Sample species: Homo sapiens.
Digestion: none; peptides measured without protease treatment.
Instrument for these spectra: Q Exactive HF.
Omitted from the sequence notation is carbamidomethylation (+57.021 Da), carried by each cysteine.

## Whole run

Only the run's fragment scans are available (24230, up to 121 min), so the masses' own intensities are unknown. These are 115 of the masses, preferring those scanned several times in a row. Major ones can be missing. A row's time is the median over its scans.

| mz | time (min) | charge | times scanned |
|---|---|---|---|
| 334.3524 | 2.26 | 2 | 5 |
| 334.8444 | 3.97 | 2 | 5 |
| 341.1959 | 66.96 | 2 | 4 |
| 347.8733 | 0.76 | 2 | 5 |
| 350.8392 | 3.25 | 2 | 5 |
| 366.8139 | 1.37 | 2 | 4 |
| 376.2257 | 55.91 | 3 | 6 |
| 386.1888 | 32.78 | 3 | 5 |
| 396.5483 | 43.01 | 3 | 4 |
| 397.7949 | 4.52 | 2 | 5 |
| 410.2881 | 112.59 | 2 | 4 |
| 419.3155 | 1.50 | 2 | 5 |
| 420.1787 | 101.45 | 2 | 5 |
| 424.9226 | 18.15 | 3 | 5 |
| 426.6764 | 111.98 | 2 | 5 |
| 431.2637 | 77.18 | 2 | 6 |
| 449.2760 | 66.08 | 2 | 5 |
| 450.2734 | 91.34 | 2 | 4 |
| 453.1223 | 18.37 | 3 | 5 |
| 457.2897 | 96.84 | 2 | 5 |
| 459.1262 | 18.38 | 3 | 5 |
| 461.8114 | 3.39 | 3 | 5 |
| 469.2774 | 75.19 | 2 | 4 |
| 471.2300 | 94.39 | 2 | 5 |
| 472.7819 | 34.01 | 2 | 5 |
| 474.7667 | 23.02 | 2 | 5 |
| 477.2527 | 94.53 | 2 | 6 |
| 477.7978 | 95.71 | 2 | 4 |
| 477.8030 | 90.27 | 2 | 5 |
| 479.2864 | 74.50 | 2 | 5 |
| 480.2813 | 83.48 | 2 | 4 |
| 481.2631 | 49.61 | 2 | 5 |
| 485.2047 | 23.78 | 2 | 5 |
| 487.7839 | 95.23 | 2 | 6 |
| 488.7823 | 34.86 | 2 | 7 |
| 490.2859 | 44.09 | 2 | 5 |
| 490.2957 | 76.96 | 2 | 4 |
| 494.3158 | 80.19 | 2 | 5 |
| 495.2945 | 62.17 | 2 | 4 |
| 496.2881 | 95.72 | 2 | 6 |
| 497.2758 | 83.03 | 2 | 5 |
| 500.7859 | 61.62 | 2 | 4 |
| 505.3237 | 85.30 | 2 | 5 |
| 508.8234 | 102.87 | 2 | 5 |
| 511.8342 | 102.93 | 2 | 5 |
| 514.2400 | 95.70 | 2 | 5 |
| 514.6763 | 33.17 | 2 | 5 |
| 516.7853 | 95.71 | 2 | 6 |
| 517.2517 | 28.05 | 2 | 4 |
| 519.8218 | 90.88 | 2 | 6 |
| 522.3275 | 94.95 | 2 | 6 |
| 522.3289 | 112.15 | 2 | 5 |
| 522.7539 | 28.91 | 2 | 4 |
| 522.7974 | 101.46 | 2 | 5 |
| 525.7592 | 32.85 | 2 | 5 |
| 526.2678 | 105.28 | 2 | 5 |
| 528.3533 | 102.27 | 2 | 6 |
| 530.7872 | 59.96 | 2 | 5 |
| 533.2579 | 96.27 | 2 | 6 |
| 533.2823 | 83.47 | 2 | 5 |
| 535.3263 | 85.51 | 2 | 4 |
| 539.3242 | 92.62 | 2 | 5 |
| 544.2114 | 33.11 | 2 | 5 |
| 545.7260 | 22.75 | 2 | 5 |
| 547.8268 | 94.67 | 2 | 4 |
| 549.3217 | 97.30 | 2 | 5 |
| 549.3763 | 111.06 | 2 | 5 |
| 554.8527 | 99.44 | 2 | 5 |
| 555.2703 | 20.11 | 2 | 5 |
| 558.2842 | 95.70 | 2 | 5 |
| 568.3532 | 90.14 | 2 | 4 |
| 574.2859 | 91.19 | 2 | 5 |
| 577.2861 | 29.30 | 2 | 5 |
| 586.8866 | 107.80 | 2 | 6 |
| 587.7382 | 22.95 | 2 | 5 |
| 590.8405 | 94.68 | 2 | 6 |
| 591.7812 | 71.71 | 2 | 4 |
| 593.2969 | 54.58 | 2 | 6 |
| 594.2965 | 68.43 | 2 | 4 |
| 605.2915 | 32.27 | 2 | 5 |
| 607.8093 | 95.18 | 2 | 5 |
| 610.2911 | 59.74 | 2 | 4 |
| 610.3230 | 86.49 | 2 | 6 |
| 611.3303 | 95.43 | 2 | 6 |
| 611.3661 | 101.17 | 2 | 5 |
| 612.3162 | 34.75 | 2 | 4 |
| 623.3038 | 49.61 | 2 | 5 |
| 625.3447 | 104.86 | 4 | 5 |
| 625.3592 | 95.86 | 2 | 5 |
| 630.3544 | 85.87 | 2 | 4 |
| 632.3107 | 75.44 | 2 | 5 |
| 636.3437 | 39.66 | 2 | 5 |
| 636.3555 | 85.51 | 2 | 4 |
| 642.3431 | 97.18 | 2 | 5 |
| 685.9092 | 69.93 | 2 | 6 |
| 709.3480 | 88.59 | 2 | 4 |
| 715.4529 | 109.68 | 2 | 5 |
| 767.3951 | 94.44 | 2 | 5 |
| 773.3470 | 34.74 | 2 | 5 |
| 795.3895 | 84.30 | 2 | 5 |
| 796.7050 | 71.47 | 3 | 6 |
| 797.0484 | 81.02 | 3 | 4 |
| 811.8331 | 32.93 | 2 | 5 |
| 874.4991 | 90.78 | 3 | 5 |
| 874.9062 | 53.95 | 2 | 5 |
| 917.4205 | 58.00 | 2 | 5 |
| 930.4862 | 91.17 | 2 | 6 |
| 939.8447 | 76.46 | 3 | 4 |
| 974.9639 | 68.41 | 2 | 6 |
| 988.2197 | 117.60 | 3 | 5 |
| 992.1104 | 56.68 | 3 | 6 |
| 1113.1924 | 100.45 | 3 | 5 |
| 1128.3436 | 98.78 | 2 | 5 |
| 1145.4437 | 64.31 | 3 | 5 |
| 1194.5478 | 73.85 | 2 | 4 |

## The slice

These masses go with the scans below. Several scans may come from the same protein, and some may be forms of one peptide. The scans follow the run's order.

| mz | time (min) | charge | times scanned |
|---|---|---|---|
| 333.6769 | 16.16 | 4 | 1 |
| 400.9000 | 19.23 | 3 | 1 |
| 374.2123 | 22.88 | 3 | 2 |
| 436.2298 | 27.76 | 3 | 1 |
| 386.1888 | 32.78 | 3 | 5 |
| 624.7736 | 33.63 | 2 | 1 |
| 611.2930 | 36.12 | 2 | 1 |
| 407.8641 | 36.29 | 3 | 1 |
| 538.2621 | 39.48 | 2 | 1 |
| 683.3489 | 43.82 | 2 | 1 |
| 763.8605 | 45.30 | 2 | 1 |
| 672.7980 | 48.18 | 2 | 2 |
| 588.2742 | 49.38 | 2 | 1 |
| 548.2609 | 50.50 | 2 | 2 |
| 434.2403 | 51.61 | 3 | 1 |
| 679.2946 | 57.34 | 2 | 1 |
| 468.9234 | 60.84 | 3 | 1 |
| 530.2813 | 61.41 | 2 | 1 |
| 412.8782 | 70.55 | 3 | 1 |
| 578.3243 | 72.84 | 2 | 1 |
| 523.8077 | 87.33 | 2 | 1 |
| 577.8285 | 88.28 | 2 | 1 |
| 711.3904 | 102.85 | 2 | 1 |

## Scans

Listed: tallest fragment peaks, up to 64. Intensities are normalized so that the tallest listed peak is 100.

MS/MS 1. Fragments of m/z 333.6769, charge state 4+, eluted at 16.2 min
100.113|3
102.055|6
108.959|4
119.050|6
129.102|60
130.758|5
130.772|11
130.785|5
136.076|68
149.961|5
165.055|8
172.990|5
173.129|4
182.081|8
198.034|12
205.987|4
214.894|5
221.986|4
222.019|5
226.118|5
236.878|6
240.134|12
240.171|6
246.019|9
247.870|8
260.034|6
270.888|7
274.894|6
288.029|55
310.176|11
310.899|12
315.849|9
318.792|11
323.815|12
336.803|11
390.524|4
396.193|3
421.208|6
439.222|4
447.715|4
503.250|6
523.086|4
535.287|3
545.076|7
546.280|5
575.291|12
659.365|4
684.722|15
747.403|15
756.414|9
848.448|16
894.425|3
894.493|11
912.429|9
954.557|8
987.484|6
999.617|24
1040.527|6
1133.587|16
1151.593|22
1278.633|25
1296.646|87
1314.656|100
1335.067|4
Fragment annotation: 136.076 immonium Y, 129.102 b(2)²⁺, 1133.587 b(9)-NH3, 310.176 y(2), 912.429 y(7), 182.081 y(1), 503.250 b(8)-NH3²⁺, 102.055 immonium E, 240.171 b(2)-NH3, 421.208 y(3)-H2O, 447.715 y(7)-H2O²⁺, 439.222 y(3), 535.287 b(4), 894.425 y(7)-H2O
Top candidate: KKYDKETEKY (prob. 99%)

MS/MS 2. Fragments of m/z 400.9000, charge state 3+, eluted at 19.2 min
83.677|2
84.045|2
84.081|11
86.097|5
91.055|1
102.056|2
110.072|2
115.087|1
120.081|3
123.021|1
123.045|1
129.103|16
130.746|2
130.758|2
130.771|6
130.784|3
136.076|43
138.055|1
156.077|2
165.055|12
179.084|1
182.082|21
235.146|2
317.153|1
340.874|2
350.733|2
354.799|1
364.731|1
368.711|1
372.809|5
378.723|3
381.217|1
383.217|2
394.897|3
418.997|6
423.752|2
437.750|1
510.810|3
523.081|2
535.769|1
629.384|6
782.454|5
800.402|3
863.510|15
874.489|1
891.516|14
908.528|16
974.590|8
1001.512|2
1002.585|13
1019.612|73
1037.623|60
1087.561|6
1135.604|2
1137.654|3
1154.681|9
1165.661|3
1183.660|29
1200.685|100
Fragment annotation: 1200.685 precursor, 1019.612 b(8), 136.076 immonium Y, 182.082 y(1), 891.516 b(7), 1002.585 b(8)-NH3, 84.081 immonium K-NH3, 629.384 b(5), 394.897 precursor-H2O³⁺, 874.489 b(7)-NH3, 364.731 b(6)²⁺, 437.750 b(7)-NH3²⁺
Top candidate: RKTSRVYKY (prob. 95%)

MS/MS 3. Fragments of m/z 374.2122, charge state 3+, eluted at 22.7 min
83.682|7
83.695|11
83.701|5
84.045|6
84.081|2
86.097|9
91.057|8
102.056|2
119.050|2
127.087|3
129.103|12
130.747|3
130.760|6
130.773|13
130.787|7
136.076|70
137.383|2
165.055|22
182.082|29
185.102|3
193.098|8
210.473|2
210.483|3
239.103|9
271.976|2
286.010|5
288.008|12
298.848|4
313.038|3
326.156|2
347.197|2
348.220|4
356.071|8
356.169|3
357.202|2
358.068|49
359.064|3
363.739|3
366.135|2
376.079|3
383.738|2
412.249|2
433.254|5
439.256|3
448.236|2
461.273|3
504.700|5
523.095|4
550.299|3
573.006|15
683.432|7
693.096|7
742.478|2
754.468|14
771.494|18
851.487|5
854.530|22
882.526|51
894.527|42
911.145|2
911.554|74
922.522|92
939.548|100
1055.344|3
Fragment annotation: 939.548 b(8), 922.522 b(8)-NH3, 911.554 a(8), 136.076 immonium Y, 882.526 b(7), 182.082 y(1), 854.530 a(7), 754.468 b(6), 239.103 y(2), 86.097 immonium L/I, 683.432 b(5), 84.045 immonium E-H2O, 433.254 b(7)-NH3²⁺, 461.273 b(8)-H2O²⁺, 84.081 immonium K-NH3, 102.056 immonium E
Top candidate: RKRLEAQGY (prob. 95%)

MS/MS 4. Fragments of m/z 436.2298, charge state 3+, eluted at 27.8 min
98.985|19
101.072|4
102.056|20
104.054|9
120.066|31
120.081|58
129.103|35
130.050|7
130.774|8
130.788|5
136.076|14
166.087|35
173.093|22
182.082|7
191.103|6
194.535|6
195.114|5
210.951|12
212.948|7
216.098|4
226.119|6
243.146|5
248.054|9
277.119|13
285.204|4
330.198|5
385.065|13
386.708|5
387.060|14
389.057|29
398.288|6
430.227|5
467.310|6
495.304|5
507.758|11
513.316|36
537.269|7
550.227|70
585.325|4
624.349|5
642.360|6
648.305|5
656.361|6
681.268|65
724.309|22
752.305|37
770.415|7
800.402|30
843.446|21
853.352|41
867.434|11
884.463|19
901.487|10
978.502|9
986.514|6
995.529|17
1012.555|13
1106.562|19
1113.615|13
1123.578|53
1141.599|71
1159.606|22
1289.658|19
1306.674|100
Fragment annotation: 1306.674 precursor, 1141.599 b(9), 120.081 immonium F, 513.316 b(4), 166.087 y(1), 102.056 immonium E, 884.463 b(7), 995.529 b(8)-NH3, 277.119 y(2)-H2O, 1012.555 b(8), 867.434 b(7)-NH3, 770.415 b(6), 537.269 y(4), 398.288 b(3), 642.360 b(5), 648.305 y(5)-NH3, 430.227 precursor-H2O³⁺, 495.304 b(4)-H2O, 624.349 b(5)-H2O, 101.072 immonium Q, 285.204 b(2)
Top candidate: RKIDEQNKEF (prob. 99%)

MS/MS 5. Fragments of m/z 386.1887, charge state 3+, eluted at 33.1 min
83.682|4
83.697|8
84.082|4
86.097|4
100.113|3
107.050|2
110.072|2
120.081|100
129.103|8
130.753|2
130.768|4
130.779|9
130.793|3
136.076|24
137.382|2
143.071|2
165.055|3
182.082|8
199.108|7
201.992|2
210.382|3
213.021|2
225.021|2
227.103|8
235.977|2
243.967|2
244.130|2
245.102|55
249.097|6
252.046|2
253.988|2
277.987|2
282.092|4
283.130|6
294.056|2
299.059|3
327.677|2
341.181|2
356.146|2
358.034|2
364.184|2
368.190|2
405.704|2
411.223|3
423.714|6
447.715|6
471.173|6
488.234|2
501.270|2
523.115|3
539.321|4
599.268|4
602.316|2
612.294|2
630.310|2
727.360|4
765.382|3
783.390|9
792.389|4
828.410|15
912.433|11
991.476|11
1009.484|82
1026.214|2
Fragment annotation: 120.081 immonium F, 1009.484 y(8), 136.076 immonium Y, 912.433 y(7), 991.476 y(8)-H2O, 783.390 y(6), 227.103 PE internal, 182.082 y(1), 199.108 PE-CO internal, 447.715 y(7)-H2O²⁺, 283.130 y(2), 471.173 PEED internal, 84.082 immonium K-NH3, 727.360 PEEDKK internal, 599.268 PEEDK internal, 539.321 y(4), 765.382 y(6)-H2O, 411.223 y(3), 244.130 DK internal, 356.146 PEE internal, 327.677 y(5)²⁺, 501.270 EDKK internal
Top candidate: FPEEDKKTY (prob. 99%)

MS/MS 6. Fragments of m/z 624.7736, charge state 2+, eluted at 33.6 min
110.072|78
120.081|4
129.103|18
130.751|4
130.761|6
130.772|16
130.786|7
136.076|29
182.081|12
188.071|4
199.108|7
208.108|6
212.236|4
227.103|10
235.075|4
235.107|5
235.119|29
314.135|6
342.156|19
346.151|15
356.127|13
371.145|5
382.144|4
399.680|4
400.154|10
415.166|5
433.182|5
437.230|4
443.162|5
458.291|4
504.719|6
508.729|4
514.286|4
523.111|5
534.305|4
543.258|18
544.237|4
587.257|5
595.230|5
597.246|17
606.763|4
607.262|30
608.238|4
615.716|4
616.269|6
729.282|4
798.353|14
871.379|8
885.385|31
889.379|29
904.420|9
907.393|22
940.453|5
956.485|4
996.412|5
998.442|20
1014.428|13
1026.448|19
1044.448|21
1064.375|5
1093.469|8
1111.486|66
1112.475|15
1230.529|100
Fragment annotation: 110.072 immonium H, 1111.486 y(10), 885.385 y(8), 235.119 b(2), 889.379 b(9)-H2O, 907.393 b(9), 1044.448 b(10), 1026.448 b(10)-H2O, 342.156 y(2), 346.151 b(3)-H2O, 798.353 y(7), 1014.428 y(9), 227.103 PE internal, 1093.469 y(10)-H2O, 199.108 PE-CO internal, 314.135 PES internal, 433.182 b(4)-H2O, 587.257 y(5), 996.412 y(9)-H2O, 399.680 y(7)²⁺
Top candidate: HPESPNTGSHW (prob. 99%)

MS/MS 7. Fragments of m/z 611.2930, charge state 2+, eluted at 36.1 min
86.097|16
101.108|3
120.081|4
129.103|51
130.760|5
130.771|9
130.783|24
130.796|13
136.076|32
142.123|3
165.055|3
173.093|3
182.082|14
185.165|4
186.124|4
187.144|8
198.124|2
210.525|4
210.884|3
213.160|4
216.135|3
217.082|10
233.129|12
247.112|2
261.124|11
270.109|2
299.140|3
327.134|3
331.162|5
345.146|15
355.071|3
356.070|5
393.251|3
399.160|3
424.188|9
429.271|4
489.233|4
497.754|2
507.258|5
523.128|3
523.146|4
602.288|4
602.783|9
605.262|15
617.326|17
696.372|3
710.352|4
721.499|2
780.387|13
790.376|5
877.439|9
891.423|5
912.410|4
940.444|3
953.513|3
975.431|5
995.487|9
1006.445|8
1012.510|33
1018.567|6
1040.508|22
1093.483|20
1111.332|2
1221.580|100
Fragment annotation: 1221.580 precursor, 1012.510 a(9), 136.076 immonium Y, 1040.508 b(9), 1093.483 y(9), 617.326 b(6), 605.262 y(4), 345.146 y(2), 182.082 y(1), 877.439 b(8), 602.783 precursor-NH3²⁺, 424.188 PYY internal, 1006.445 y(8), 891.423 y(7), 331.162 b(3), 790.376 y(6), 602.288 precursor-H2O²⁺, 489.233 b(5), 216.135 b(2), 696.372 b(7)-H2O, 327.134 y(2)-H2O, 101.108 a(1), 198.124 b(2)-H2O
Top candidate: KSDTGKPYYY (prob. 99%)

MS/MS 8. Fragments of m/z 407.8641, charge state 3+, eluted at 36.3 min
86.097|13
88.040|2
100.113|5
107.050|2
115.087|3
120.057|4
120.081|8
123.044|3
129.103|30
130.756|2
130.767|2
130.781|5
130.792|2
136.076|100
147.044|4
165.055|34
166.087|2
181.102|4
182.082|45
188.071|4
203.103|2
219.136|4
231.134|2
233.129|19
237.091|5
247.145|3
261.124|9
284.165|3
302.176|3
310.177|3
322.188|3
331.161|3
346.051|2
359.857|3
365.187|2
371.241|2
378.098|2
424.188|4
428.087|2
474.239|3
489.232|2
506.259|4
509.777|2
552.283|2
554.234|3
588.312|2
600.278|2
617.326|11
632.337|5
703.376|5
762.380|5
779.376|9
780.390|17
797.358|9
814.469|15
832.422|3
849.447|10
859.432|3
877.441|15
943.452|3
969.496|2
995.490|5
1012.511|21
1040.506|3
Same neutral mass as scan 7, at another charge and at about the same time. The peaks in common include scan 7's b(3), b(5), b(6), b(8), b(9) and y(1).
Fragment annotation: 136.076 immonium Y, 182.082 y(1), 1012.511 a(9), 877.441 b(8), 617.326 b(6), 849.447 a(8), 424.188 PYY internal, 859.432 b(8)-H2O, 331.161 b(3), 1040.506 b(9), 489.232 b(5), 166.087 b(3)²⁺, 552.283 KPYY internal, 88.040 immonium D
Top candidate: KSDTGKPYYY (prob. 95%)

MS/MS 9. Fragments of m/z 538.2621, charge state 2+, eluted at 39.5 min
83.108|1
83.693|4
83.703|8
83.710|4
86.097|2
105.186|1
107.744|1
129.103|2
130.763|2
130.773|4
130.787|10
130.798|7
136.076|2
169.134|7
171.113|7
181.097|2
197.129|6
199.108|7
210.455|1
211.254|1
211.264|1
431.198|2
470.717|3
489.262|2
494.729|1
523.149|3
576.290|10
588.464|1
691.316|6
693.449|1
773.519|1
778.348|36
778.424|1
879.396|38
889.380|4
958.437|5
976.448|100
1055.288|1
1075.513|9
Fragment annotation: 976.448 y(8), 879.396 y(7), 778.348 y(6), 576.290 y(4), 1075.513 precursor, 169.134 a(2), 171.113 PT-CO internal, 199.108 PT internal, 197.129 b(2), 691.316 y(5), 958.437 y(8)-H2O, 431.198 y(7)-H2O²⁺, 181.097 PT-H2O internal, 489.262 y(3)
Top candidate: VPTSDSQRW (prob. 99%)

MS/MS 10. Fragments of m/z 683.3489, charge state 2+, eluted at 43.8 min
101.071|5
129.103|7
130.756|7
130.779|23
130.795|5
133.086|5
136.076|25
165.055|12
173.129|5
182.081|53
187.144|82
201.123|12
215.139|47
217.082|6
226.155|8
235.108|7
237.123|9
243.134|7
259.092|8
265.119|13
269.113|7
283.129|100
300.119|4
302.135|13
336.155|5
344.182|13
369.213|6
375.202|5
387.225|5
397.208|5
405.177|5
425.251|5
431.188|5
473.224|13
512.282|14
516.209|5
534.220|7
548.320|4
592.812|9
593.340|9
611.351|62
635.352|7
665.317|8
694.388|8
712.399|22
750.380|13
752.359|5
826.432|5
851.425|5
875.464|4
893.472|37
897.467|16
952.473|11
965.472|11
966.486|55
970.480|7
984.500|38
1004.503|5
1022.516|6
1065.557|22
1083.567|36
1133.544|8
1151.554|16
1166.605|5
Fragment annotation: 283.129 y(2), 187.144 a(2), 611.351 PKQASV internal, 966.486 b(9)-H2O, 182.081 y(1), 215.139 b(2), 984.500 b(9), 893.472 y(8), 1083.567 b(10), 136.076 immonium Y, 1065.557 b(10)-H2O, 897.467 b(8), 1151.554 y(10), 512.282 PKQAS internal, 265.119 y(2)-H2O, 473.224 b(4), 344.182 b(3), 201.123 VT internal, 592.812 b(11)²⁺, 259.092 EE internal, 226.155 PK internal, 1133.544 y(10)-H2O, 243.134 LE internal, 1022.516 y(9), 425.251 PKQA internal, 173.129 VT-CO internal, 1004.503 y(9)-H2O, 1166.605 b(11)-H2O, 101.071 immonium Q, 826.432 b(7), 875.464 y(8)-H2O
Top candidate: TLEEPKQASVTY (prob. 99%)

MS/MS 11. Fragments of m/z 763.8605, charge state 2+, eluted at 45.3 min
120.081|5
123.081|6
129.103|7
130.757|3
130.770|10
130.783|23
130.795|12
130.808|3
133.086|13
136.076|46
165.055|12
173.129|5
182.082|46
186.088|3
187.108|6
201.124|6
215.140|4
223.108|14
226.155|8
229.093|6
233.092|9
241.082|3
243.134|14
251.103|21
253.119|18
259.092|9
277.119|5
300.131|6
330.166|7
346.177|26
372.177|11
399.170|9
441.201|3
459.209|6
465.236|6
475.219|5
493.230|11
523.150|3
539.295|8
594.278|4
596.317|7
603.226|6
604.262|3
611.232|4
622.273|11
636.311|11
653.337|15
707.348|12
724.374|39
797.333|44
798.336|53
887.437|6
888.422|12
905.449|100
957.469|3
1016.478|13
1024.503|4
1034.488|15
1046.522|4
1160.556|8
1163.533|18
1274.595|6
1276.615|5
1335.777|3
Fragment annotation: 905.449 y(9), 136.076 immonium Y, 182.082 y(1), 346.177 b(3)-H2O, 251.103 b(2), 1163.533 y(11), 253.119 y(2), 1034.488 y(10), 243.134 LE internal, 223.108 a(2), 1016.478 y(10)-H2O, 888.422 y(9)-NH3, 622.273 b(5), 493.230 b(4), 372.177 LEE internal, 259.092 EE internal, 233.092 b(2)-H2O, 539.295 PKQAN internal, 226.155 PK internal, 1160.556 b(10), 330.166 SLE internal, 596.317 PKQANG internal, 300.131 ANGG internal, 1274.595 b(12), 201.124 SL internal, 229.093 NGG internal, 465.236 a(4), 459.209 SLEE internal, 173.129 SL-CO internal, 1276.615 y(12), 475.219 b(4)-H2O, 1046.522 b(9), 594.278 a(5), 215.140 LE-CO internal, 186.088 AN internal, 957.469 b(8)-H2O, 604.262 b(5)-H2O, 241.082 EE-H2O internal
Top candidate: YSLEEPKQANGGAY (prob. 99%)

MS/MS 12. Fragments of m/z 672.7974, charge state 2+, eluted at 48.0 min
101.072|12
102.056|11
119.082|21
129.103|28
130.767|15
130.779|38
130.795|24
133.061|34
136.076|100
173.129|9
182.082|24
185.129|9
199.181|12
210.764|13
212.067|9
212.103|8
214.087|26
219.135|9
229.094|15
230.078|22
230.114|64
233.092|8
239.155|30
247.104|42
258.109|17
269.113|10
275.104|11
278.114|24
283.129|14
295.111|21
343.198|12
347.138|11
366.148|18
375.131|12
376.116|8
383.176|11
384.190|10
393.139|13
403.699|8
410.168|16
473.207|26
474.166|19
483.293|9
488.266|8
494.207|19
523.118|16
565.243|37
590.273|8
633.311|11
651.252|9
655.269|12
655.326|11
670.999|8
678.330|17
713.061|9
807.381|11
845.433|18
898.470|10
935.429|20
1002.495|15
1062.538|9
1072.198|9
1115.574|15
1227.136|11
Fragment annotation: 136.076 immonium Y, 247.104 y(2), 565.243 b(5), 133.061 y(1), 230.078 y(2)-NH3, 295.111 b(2), 935.429 b(8), 494.207 b(4), 366.148 b(3), 678.330 b(6), 410.168 y(3), 229.094 y(2)-H2O, 393.139 y(3)-NH3, 101.072 immonium Q, 102.056 immonium E, 347.138 M[+15.9949]AQ internal
Top candidate: FM[+15.9949]AQALQEYNN (prob. 99%)

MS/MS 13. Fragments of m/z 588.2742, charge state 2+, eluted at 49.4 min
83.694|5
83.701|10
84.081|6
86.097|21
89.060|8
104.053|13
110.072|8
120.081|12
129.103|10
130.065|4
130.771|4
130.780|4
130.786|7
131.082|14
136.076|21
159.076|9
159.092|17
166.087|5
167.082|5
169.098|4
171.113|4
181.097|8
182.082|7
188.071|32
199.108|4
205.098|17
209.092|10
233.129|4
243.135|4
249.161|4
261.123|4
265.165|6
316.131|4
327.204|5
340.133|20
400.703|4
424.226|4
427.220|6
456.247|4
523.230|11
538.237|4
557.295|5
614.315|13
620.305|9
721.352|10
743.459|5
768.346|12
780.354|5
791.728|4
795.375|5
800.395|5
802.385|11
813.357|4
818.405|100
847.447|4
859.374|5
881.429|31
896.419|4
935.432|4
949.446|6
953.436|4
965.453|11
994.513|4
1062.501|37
Fragment annotation: 818.405 y(7), 340.133 b(3)-H2O, 159.092 immonium W, 205.098 y(1), 614.315 PTKETG internal, 104.053 immonium M, 721.352 y(6), 209.092 b(2)-H2O, 620.305 y(5), 84.081 immonium K-NH3, 949.446 y(8), 795.375 b(7)-H2O, 557.295 PTKET internal, 327.204 PTK internal, 800.395 y(7)-H2O, 953.436 b(9)-H2O, 538.237 b(5)-H2O, 896.419 b(8)-H2O, 199.108 a(2), 400.703 y(7)-H2O²⁺, 456.247 PTKE internal
Top candidate: EPMPTKETGW (prob. 99%)
Apparently also in the isolation window: LPYNQQHLY (2+), giving 182.082 y(1), 802.385 y(6), 881.429 b(7), 965.453 y(7), 994.513 b(8), 1062.501 y(8)

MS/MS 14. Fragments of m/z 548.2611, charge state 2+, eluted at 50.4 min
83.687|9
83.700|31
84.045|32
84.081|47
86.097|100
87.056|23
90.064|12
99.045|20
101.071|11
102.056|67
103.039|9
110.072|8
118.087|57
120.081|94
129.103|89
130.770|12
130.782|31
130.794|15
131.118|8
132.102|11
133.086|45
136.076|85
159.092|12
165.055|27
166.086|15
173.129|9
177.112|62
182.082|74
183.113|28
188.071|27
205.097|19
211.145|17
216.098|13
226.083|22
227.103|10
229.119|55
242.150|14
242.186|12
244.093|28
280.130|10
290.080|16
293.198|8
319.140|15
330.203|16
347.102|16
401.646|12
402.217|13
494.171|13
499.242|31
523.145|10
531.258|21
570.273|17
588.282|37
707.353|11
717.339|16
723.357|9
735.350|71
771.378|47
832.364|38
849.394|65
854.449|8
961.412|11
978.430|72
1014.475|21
Fragment annotation: 86.097 immonium L/I, 120.081 immonium F, 978.430 b(8), 735.350 b(6), 102.056 immonium E, 849.394 b(7), 118.087 y(1), 229.119 y(2)-H2O, 84.081 immonium K-NH3, 832.364 b(7)-NH3, 588.282 b(5), 84.045 immonium E-H2O, 87.056 immonium N, 531.258 b(4), 570.273 b(5)-H2O, 347.102 CEG internal, 717.339 b(6)-H2O, 319.140 GFN internal, 494.171 CEGF internal, 402.217 b(3), 242.186 b(2), 707.353 a(6), 961.412 b(8)-NH3
Top candidate: KLCEGFNEV (prob. 99%)

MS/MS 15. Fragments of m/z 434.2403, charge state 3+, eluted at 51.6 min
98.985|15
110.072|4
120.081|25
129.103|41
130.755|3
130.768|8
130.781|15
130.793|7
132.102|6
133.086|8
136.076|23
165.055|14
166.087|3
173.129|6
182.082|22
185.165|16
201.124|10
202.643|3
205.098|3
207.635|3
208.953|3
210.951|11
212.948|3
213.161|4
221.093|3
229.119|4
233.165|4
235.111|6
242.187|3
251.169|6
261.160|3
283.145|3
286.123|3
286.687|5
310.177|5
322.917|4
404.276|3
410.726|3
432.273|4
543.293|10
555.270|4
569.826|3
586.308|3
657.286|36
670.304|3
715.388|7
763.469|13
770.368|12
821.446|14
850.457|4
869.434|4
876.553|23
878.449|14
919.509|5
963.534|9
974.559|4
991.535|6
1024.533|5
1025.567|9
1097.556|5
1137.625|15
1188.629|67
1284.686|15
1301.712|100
Fragment annotation: 120.081 immonium F, 136.076 immonium Y, 182.082 y(1), 878.449 b(7), 963.534 a(8), 715.388 b(6), 991.535 b(8), 310.177 y(2), 850.457 a(7), 869.434 y(7), 432.273 b(3), 207.635 b(3)-H2O²⁺, 404.276 a(3)
Top candidate: RKFPADYIKY (prob. 99%)

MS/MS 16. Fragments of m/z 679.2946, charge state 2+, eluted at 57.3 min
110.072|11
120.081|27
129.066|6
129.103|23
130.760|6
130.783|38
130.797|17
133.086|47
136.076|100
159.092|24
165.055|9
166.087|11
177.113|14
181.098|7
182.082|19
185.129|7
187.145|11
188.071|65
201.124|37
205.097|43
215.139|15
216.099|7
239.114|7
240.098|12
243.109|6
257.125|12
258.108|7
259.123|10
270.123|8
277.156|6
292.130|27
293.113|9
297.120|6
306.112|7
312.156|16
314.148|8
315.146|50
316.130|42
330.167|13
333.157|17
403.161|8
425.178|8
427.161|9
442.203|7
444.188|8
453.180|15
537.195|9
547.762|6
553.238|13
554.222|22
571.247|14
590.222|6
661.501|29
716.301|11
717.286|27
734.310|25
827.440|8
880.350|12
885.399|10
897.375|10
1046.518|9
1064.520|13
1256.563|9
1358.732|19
Fragment annotation: 136.076 immonium Y, 315.146 y(2)-H2O, 205.097 y(1), 316.130 y(2)-NH3, 717.286 b(6)-NH3, 734.310 b(6), 159.092 immonium W, 554.222 b(5)-NH3, 333.157 y(2), 571.247 b(5), 553.238 b(5)-H2O, 880.350 b(7)-NH3, 716.301 b(6)-H2O, 897.375 b(7), 444.188 y(3)-NH3, 425.178 b(4)-NH3, 314.148 b(3), 442.203 b(4), 297.120 b(3)-NH3
Top candidate: QANQEYYQQW (prob. 99%)

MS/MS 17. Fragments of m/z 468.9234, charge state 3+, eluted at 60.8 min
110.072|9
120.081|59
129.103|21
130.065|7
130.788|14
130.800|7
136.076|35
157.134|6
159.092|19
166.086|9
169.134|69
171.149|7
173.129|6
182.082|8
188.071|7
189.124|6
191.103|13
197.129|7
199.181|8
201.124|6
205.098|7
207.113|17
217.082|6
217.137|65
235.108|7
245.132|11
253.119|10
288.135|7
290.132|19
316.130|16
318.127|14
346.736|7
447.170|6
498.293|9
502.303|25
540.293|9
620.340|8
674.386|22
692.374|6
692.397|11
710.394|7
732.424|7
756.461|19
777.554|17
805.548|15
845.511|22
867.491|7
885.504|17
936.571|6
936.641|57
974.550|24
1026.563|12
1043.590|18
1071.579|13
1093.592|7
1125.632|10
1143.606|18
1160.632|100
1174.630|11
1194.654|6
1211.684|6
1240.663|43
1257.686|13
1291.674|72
Fragment annotation: 1160.632 y(10), 1291.674 y(11), 217.137 a(2), 974.550 y(9), 845.511 y(8), 159.092 immonium W, 1143.606 y(10)-NH3, 245.132 b(2), 732.424 y(7), 447.170 MWE internal, 189.124 y(2)
Top candidate: LMWELEKKSAVA (prob. 99%)

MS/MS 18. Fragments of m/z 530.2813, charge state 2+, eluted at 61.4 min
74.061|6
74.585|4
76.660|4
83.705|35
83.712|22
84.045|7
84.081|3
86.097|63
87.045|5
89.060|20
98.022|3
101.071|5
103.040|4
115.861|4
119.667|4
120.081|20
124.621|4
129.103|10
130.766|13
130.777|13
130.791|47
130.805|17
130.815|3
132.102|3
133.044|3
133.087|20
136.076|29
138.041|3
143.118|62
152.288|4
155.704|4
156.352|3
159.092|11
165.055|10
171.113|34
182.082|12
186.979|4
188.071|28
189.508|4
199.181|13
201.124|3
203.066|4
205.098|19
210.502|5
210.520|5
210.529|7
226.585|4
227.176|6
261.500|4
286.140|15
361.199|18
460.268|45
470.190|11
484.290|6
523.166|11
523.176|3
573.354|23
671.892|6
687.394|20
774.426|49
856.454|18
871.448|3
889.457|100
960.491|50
Fragment annotation: 889.457 y(7), 86.097 immonium L/I, 143.118 a(2), 960.491 y(8), 774.426 y(6), 460.268 y(3), 171.113 b(2), 573.354 y(4), 687.394 y(5), 205.098 y(1), 361.199 y(2), 286.140 b(3), 159.092 immonium W, 470.190 b(5)-NH3, 203.066 DS internal, 871.448 y(7)-H2O
Top candidate: VADSNIVRW (prob. 99%)

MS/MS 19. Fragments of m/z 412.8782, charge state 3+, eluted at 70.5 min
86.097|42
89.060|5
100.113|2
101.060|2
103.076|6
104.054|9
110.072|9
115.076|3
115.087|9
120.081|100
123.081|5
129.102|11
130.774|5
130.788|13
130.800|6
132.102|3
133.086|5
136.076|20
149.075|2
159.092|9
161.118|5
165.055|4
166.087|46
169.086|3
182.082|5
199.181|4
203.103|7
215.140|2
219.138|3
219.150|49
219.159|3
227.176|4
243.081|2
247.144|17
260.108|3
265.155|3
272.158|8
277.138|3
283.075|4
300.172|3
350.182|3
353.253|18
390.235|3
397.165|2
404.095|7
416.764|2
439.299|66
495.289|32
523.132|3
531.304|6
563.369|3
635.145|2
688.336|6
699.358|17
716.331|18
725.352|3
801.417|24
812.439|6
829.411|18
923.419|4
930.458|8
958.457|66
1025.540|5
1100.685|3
Fragment annotation: 120.081 immonium F, 958.457 b(7), 166.087 y(1), 86.097 immonium L/I, 801.417 a(6), 136.076 immonium Y, 716.331 b(5), 829.411 b(6), 110.072 immonium H, 104.054 immonium M, 930.458 a(7), 688.336 a(5), 260.108 b(2), 277.138 b(4)²⁺, 243.081 b(2)-NH3, 397.165 b(3)
Top candidate: MQHRYIELF (prob. 99%)

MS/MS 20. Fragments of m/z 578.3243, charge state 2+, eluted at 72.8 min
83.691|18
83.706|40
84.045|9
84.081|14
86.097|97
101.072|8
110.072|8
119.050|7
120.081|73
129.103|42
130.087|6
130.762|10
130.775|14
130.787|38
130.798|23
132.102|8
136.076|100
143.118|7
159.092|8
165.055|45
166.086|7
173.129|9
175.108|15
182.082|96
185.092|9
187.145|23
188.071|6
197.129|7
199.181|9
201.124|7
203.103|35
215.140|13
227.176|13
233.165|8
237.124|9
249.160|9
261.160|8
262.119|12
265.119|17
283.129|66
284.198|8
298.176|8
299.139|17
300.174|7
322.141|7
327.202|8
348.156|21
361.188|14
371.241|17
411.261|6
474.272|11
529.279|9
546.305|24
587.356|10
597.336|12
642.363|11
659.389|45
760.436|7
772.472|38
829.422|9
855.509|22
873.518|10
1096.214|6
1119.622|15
Fragment annotation: 136.076 immonium Y, 86.097 immonium L/I, 182.082 y(1), 120.081 immonium F, 283.129 y(2), 659.389 b(6), 772.472 b(7), 203.103 TT internal, 546.305 b(5), 187.145 LT-CO internal, 855.509 b(8)-H2O, 265.119 y(2)-H2O, 175.108 TT-CO internal, 361.188 FNV internal, 84.081 immonium K-NH3, 215.140 LT internal, 227.176 LL internal, 262.119 FN internal, 642.363 b(6)-NH3, 474.272 FNVL internal, 873.518 b(8), 185.092 TT-H2O internal, 199.181 LL-CO internal, 529.279 b(5)-NH3, 327.202 NVL internal, 197.129 LT-H2O internal
Top candidate: GKFNVLLTTY (prob. 98%)

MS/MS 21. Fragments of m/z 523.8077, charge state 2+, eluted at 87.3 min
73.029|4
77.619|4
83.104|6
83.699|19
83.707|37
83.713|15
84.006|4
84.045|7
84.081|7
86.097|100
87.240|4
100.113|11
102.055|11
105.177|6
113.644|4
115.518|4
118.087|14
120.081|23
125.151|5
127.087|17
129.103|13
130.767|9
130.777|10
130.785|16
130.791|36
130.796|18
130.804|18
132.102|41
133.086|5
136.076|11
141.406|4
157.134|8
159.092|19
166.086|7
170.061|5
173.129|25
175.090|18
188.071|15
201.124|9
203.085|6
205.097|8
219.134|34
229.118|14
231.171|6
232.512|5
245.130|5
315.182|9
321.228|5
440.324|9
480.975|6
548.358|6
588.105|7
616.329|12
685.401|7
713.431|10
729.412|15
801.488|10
Fragment annotation: -
Top candidate: no reliable match

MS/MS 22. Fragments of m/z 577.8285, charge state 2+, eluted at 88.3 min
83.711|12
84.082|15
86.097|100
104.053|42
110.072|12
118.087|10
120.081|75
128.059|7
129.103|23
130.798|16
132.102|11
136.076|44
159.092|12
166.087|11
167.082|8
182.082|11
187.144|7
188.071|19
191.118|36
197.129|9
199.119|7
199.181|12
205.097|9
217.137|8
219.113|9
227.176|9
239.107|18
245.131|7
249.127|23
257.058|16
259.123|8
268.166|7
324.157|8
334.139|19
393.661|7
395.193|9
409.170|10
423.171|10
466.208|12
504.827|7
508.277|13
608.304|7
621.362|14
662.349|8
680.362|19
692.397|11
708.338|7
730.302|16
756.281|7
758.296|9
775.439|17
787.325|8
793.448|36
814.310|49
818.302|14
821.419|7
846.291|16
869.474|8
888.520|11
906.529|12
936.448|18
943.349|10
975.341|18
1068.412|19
Fragment annotation: 86.097 immonium L/I, 104.053 immonium M, 793.448 b(8), 249.127 y(2), 680.362 b(7), 775.439 b(8)-H2O, 621.362 PPEALL internal, 508.277 PPEAL internal, 906.529 b(9), 888.520 b(9)-H2O, 118.087 y(1), 197.129 b(2)-H2O, 395.193 APPE internal, 662.349 b(7)-H2O, 869.474 y(8), 324.157 PPE internal, 268.166 b(3)-H2O, 187.144 a(2)
Top candidate: LTAPPEALLMV (prob. 99%)

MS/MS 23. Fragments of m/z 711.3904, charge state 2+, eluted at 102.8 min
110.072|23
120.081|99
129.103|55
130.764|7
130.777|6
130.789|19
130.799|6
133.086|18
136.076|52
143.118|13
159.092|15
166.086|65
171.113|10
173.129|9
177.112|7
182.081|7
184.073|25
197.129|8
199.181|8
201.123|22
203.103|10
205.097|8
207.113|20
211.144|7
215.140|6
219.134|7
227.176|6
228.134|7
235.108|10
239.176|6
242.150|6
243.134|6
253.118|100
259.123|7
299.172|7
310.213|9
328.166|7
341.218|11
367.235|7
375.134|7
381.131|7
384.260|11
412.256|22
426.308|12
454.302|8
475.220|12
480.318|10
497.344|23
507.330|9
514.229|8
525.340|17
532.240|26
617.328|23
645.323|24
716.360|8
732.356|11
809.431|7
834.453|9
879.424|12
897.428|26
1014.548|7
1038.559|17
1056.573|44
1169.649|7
Fragment annotation: 253.118 y(2), 120.081 immonium F, 166.086 y(1), 1056.573 b(11), 532.240 PFTEG internal, 897.428 y(8), 645.323 PFTEGI internal, 497.344 a(6), 201.123 IS internal, 1038.559 b(11)-H2O, 525.340 b(6), 143.118 a(2), 879.424 y(8)-H2O, 426.308 a(5), 475.220 PFTE internal, 341.218 b(4), 171.113 b(2), 235.108 y(2)-H2O, 507.330 b(6)-H2O, 173.129 IS-CO internal, 454.302 b(5), 228.134 GLG internal, 1169.649 b(12), 242.150 GLA internal
Top candidate: LGLGLAPFTEGISF (prob. 99%)

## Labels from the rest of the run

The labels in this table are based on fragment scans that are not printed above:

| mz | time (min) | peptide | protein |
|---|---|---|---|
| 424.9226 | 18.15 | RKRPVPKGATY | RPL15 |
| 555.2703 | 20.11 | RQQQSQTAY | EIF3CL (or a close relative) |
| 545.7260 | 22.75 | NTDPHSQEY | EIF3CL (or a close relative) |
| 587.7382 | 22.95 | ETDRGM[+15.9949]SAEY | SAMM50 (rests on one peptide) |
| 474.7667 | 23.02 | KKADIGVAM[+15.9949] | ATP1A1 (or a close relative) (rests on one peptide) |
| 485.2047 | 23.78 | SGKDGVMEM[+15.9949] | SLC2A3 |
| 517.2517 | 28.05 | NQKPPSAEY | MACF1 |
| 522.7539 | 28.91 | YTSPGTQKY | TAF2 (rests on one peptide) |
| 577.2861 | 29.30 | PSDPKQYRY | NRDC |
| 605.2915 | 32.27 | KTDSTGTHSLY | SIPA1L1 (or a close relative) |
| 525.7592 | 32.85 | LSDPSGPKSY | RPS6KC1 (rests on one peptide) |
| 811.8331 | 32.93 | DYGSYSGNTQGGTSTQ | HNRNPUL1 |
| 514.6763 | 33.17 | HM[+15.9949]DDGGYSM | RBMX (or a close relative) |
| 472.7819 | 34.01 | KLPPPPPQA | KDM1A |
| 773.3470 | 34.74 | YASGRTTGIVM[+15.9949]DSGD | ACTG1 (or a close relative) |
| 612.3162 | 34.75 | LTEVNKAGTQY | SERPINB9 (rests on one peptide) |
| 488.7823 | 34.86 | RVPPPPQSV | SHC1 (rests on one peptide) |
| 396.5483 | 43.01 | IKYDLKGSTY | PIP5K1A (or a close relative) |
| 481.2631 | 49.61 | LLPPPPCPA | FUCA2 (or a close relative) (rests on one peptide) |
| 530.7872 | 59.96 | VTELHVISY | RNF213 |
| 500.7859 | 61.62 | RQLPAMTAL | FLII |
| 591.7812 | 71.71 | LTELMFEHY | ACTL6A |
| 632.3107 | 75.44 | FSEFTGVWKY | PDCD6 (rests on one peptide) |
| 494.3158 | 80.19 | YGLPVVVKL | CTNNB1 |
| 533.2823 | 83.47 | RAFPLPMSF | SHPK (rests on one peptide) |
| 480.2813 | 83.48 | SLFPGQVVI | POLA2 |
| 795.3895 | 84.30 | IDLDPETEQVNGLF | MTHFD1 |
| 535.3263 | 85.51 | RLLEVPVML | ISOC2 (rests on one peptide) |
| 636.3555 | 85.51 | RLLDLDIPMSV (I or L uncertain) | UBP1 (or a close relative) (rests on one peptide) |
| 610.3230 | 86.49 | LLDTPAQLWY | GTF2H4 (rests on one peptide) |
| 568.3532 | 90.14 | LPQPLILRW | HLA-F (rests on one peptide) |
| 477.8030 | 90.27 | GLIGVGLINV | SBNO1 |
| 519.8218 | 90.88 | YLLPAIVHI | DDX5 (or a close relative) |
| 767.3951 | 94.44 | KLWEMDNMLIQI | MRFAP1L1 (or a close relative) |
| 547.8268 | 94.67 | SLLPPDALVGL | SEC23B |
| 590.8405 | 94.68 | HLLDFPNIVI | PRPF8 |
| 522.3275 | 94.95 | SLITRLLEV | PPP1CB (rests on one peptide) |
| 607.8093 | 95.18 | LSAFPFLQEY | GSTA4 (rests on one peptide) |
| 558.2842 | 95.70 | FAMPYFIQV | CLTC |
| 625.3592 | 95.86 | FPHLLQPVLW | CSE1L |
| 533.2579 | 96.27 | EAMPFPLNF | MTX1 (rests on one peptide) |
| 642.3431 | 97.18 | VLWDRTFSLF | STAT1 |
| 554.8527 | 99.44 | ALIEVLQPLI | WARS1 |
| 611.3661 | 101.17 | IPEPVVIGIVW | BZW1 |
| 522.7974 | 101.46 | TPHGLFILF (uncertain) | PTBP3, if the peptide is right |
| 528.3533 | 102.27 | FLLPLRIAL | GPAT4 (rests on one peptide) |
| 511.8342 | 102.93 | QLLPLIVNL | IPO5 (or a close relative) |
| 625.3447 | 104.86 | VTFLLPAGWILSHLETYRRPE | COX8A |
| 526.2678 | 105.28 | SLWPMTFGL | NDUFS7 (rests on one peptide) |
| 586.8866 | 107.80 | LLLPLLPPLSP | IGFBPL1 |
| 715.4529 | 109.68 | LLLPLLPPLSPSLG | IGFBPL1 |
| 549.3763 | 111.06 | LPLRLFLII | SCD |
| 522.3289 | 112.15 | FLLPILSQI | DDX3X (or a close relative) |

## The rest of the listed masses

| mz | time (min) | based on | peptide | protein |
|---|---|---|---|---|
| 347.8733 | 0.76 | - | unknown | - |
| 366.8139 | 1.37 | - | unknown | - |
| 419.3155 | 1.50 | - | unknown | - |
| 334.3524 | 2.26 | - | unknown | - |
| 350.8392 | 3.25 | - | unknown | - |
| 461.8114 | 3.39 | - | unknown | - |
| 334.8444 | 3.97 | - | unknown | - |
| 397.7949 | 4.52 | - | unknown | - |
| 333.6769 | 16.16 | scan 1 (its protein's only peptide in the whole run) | KKYDKETEKY | ARHGAP26 (rests on one peptide) |
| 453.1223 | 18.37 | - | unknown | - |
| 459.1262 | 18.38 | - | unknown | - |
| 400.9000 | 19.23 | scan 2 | RKTSRVYKY | EP300 |
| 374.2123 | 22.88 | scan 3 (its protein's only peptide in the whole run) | RKRLEAQGY | BRD1 (rests on one peptide) |
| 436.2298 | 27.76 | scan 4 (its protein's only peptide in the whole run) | RKIDEQNKEF | MYO5B (rests on one peptide) |
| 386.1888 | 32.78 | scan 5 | FPEEDKKTY | NDUFC2 |
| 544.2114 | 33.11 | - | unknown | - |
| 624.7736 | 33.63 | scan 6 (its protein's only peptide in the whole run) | HPESPNTGSHW | EOMES (rests on one peptide) |
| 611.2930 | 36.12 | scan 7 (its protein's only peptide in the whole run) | KSDTGKPYYY | PRPF40B (rests on one peptide) |
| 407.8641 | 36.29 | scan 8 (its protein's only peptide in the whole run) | KSDTGKPYYY | PRPF40B (rests on one peptide) |
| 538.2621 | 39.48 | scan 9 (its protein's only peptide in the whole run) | VPTSDSQRW | ARC (rests on one peptide) |
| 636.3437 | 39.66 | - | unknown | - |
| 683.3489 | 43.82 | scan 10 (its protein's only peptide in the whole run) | TLEEPKQASVTY | SDC3 (rests on one peptide) |
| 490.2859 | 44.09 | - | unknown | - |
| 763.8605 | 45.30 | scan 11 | YSLEEPKQANGGAY | SDC1 |
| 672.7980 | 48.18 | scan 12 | FM[+15.9949]AQALQEYNN | EIF3H |
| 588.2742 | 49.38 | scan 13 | EPMPTKETGW | PPP6R3 |
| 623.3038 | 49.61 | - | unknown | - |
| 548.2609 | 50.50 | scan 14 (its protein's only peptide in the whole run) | KLCEGFNEV | CHCHD2 (rests on one peptide) |
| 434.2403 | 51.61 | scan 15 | RKFPADYIKY | SETX |
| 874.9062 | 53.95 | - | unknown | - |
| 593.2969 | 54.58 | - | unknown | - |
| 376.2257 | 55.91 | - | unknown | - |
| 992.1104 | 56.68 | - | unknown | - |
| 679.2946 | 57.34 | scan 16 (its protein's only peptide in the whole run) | QANQEYYQQW | PER1 (rests on one peptide) |
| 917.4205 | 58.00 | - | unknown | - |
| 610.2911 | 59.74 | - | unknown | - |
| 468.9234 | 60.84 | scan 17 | LMWELEKKSAVA | EIF3H |
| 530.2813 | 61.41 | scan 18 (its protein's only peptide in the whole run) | VADSNIVRW | SMURF1 (rests on one peptide) |
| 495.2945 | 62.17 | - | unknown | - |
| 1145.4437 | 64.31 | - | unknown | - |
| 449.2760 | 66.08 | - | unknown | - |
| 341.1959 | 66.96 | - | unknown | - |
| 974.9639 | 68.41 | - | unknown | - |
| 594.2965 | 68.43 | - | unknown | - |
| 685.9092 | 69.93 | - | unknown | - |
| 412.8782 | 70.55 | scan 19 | MQHRYIELF | HNRNPF (or a close relative) |
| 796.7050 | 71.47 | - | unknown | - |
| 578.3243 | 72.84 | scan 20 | GKFNVLLTTY | SMARCA4 (or a close relative) |
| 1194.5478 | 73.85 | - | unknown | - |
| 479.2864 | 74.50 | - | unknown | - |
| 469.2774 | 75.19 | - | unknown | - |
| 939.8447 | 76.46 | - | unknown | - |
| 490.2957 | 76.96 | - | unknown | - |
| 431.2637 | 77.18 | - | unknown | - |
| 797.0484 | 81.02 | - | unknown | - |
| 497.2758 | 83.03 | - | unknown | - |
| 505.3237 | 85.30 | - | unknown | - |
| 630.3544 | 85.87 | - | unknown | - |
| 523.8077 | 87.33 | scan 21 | unknown | - |
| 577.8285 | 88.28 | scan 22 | LTAPPEALLMV | NOC4L |
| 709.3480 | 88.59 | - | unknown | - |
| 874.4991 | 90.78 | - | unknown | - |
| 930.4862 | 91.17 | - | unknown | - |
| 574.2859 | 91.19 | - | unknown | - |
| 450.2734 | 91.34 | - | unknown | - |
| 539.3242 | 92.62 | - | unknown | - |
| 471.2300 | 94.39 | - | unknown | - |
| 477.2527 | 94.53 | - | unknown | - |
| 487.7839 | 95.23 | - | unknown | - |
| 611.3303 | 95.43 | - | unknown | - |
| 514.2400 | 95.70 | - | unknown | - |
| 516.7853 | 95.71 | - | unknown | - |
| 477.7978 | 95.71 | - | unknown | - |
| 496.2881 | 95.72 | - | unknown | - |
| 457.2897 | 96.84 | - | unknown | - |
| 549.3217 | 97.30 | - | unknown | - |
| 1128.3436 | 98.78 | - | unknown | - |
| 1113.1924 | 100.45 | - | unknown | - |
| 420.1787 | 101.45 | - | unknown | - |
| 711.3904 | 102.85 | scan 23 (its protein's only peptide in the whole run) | LGLGLAPFTEGISF | APOL2 (rests on one peptide) |
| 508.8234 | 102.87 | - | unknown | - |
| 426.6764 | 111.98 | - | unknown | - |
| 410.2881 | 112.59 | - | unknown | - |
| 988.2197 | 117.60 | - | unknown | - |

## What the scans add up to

- Scans 12 and 17: 2 peptides of Eukaryotic translation initiation factor 3 subunit H (EIF3H, O15372). These scans cover residues 214-225 and 342-352 of its 352 residues.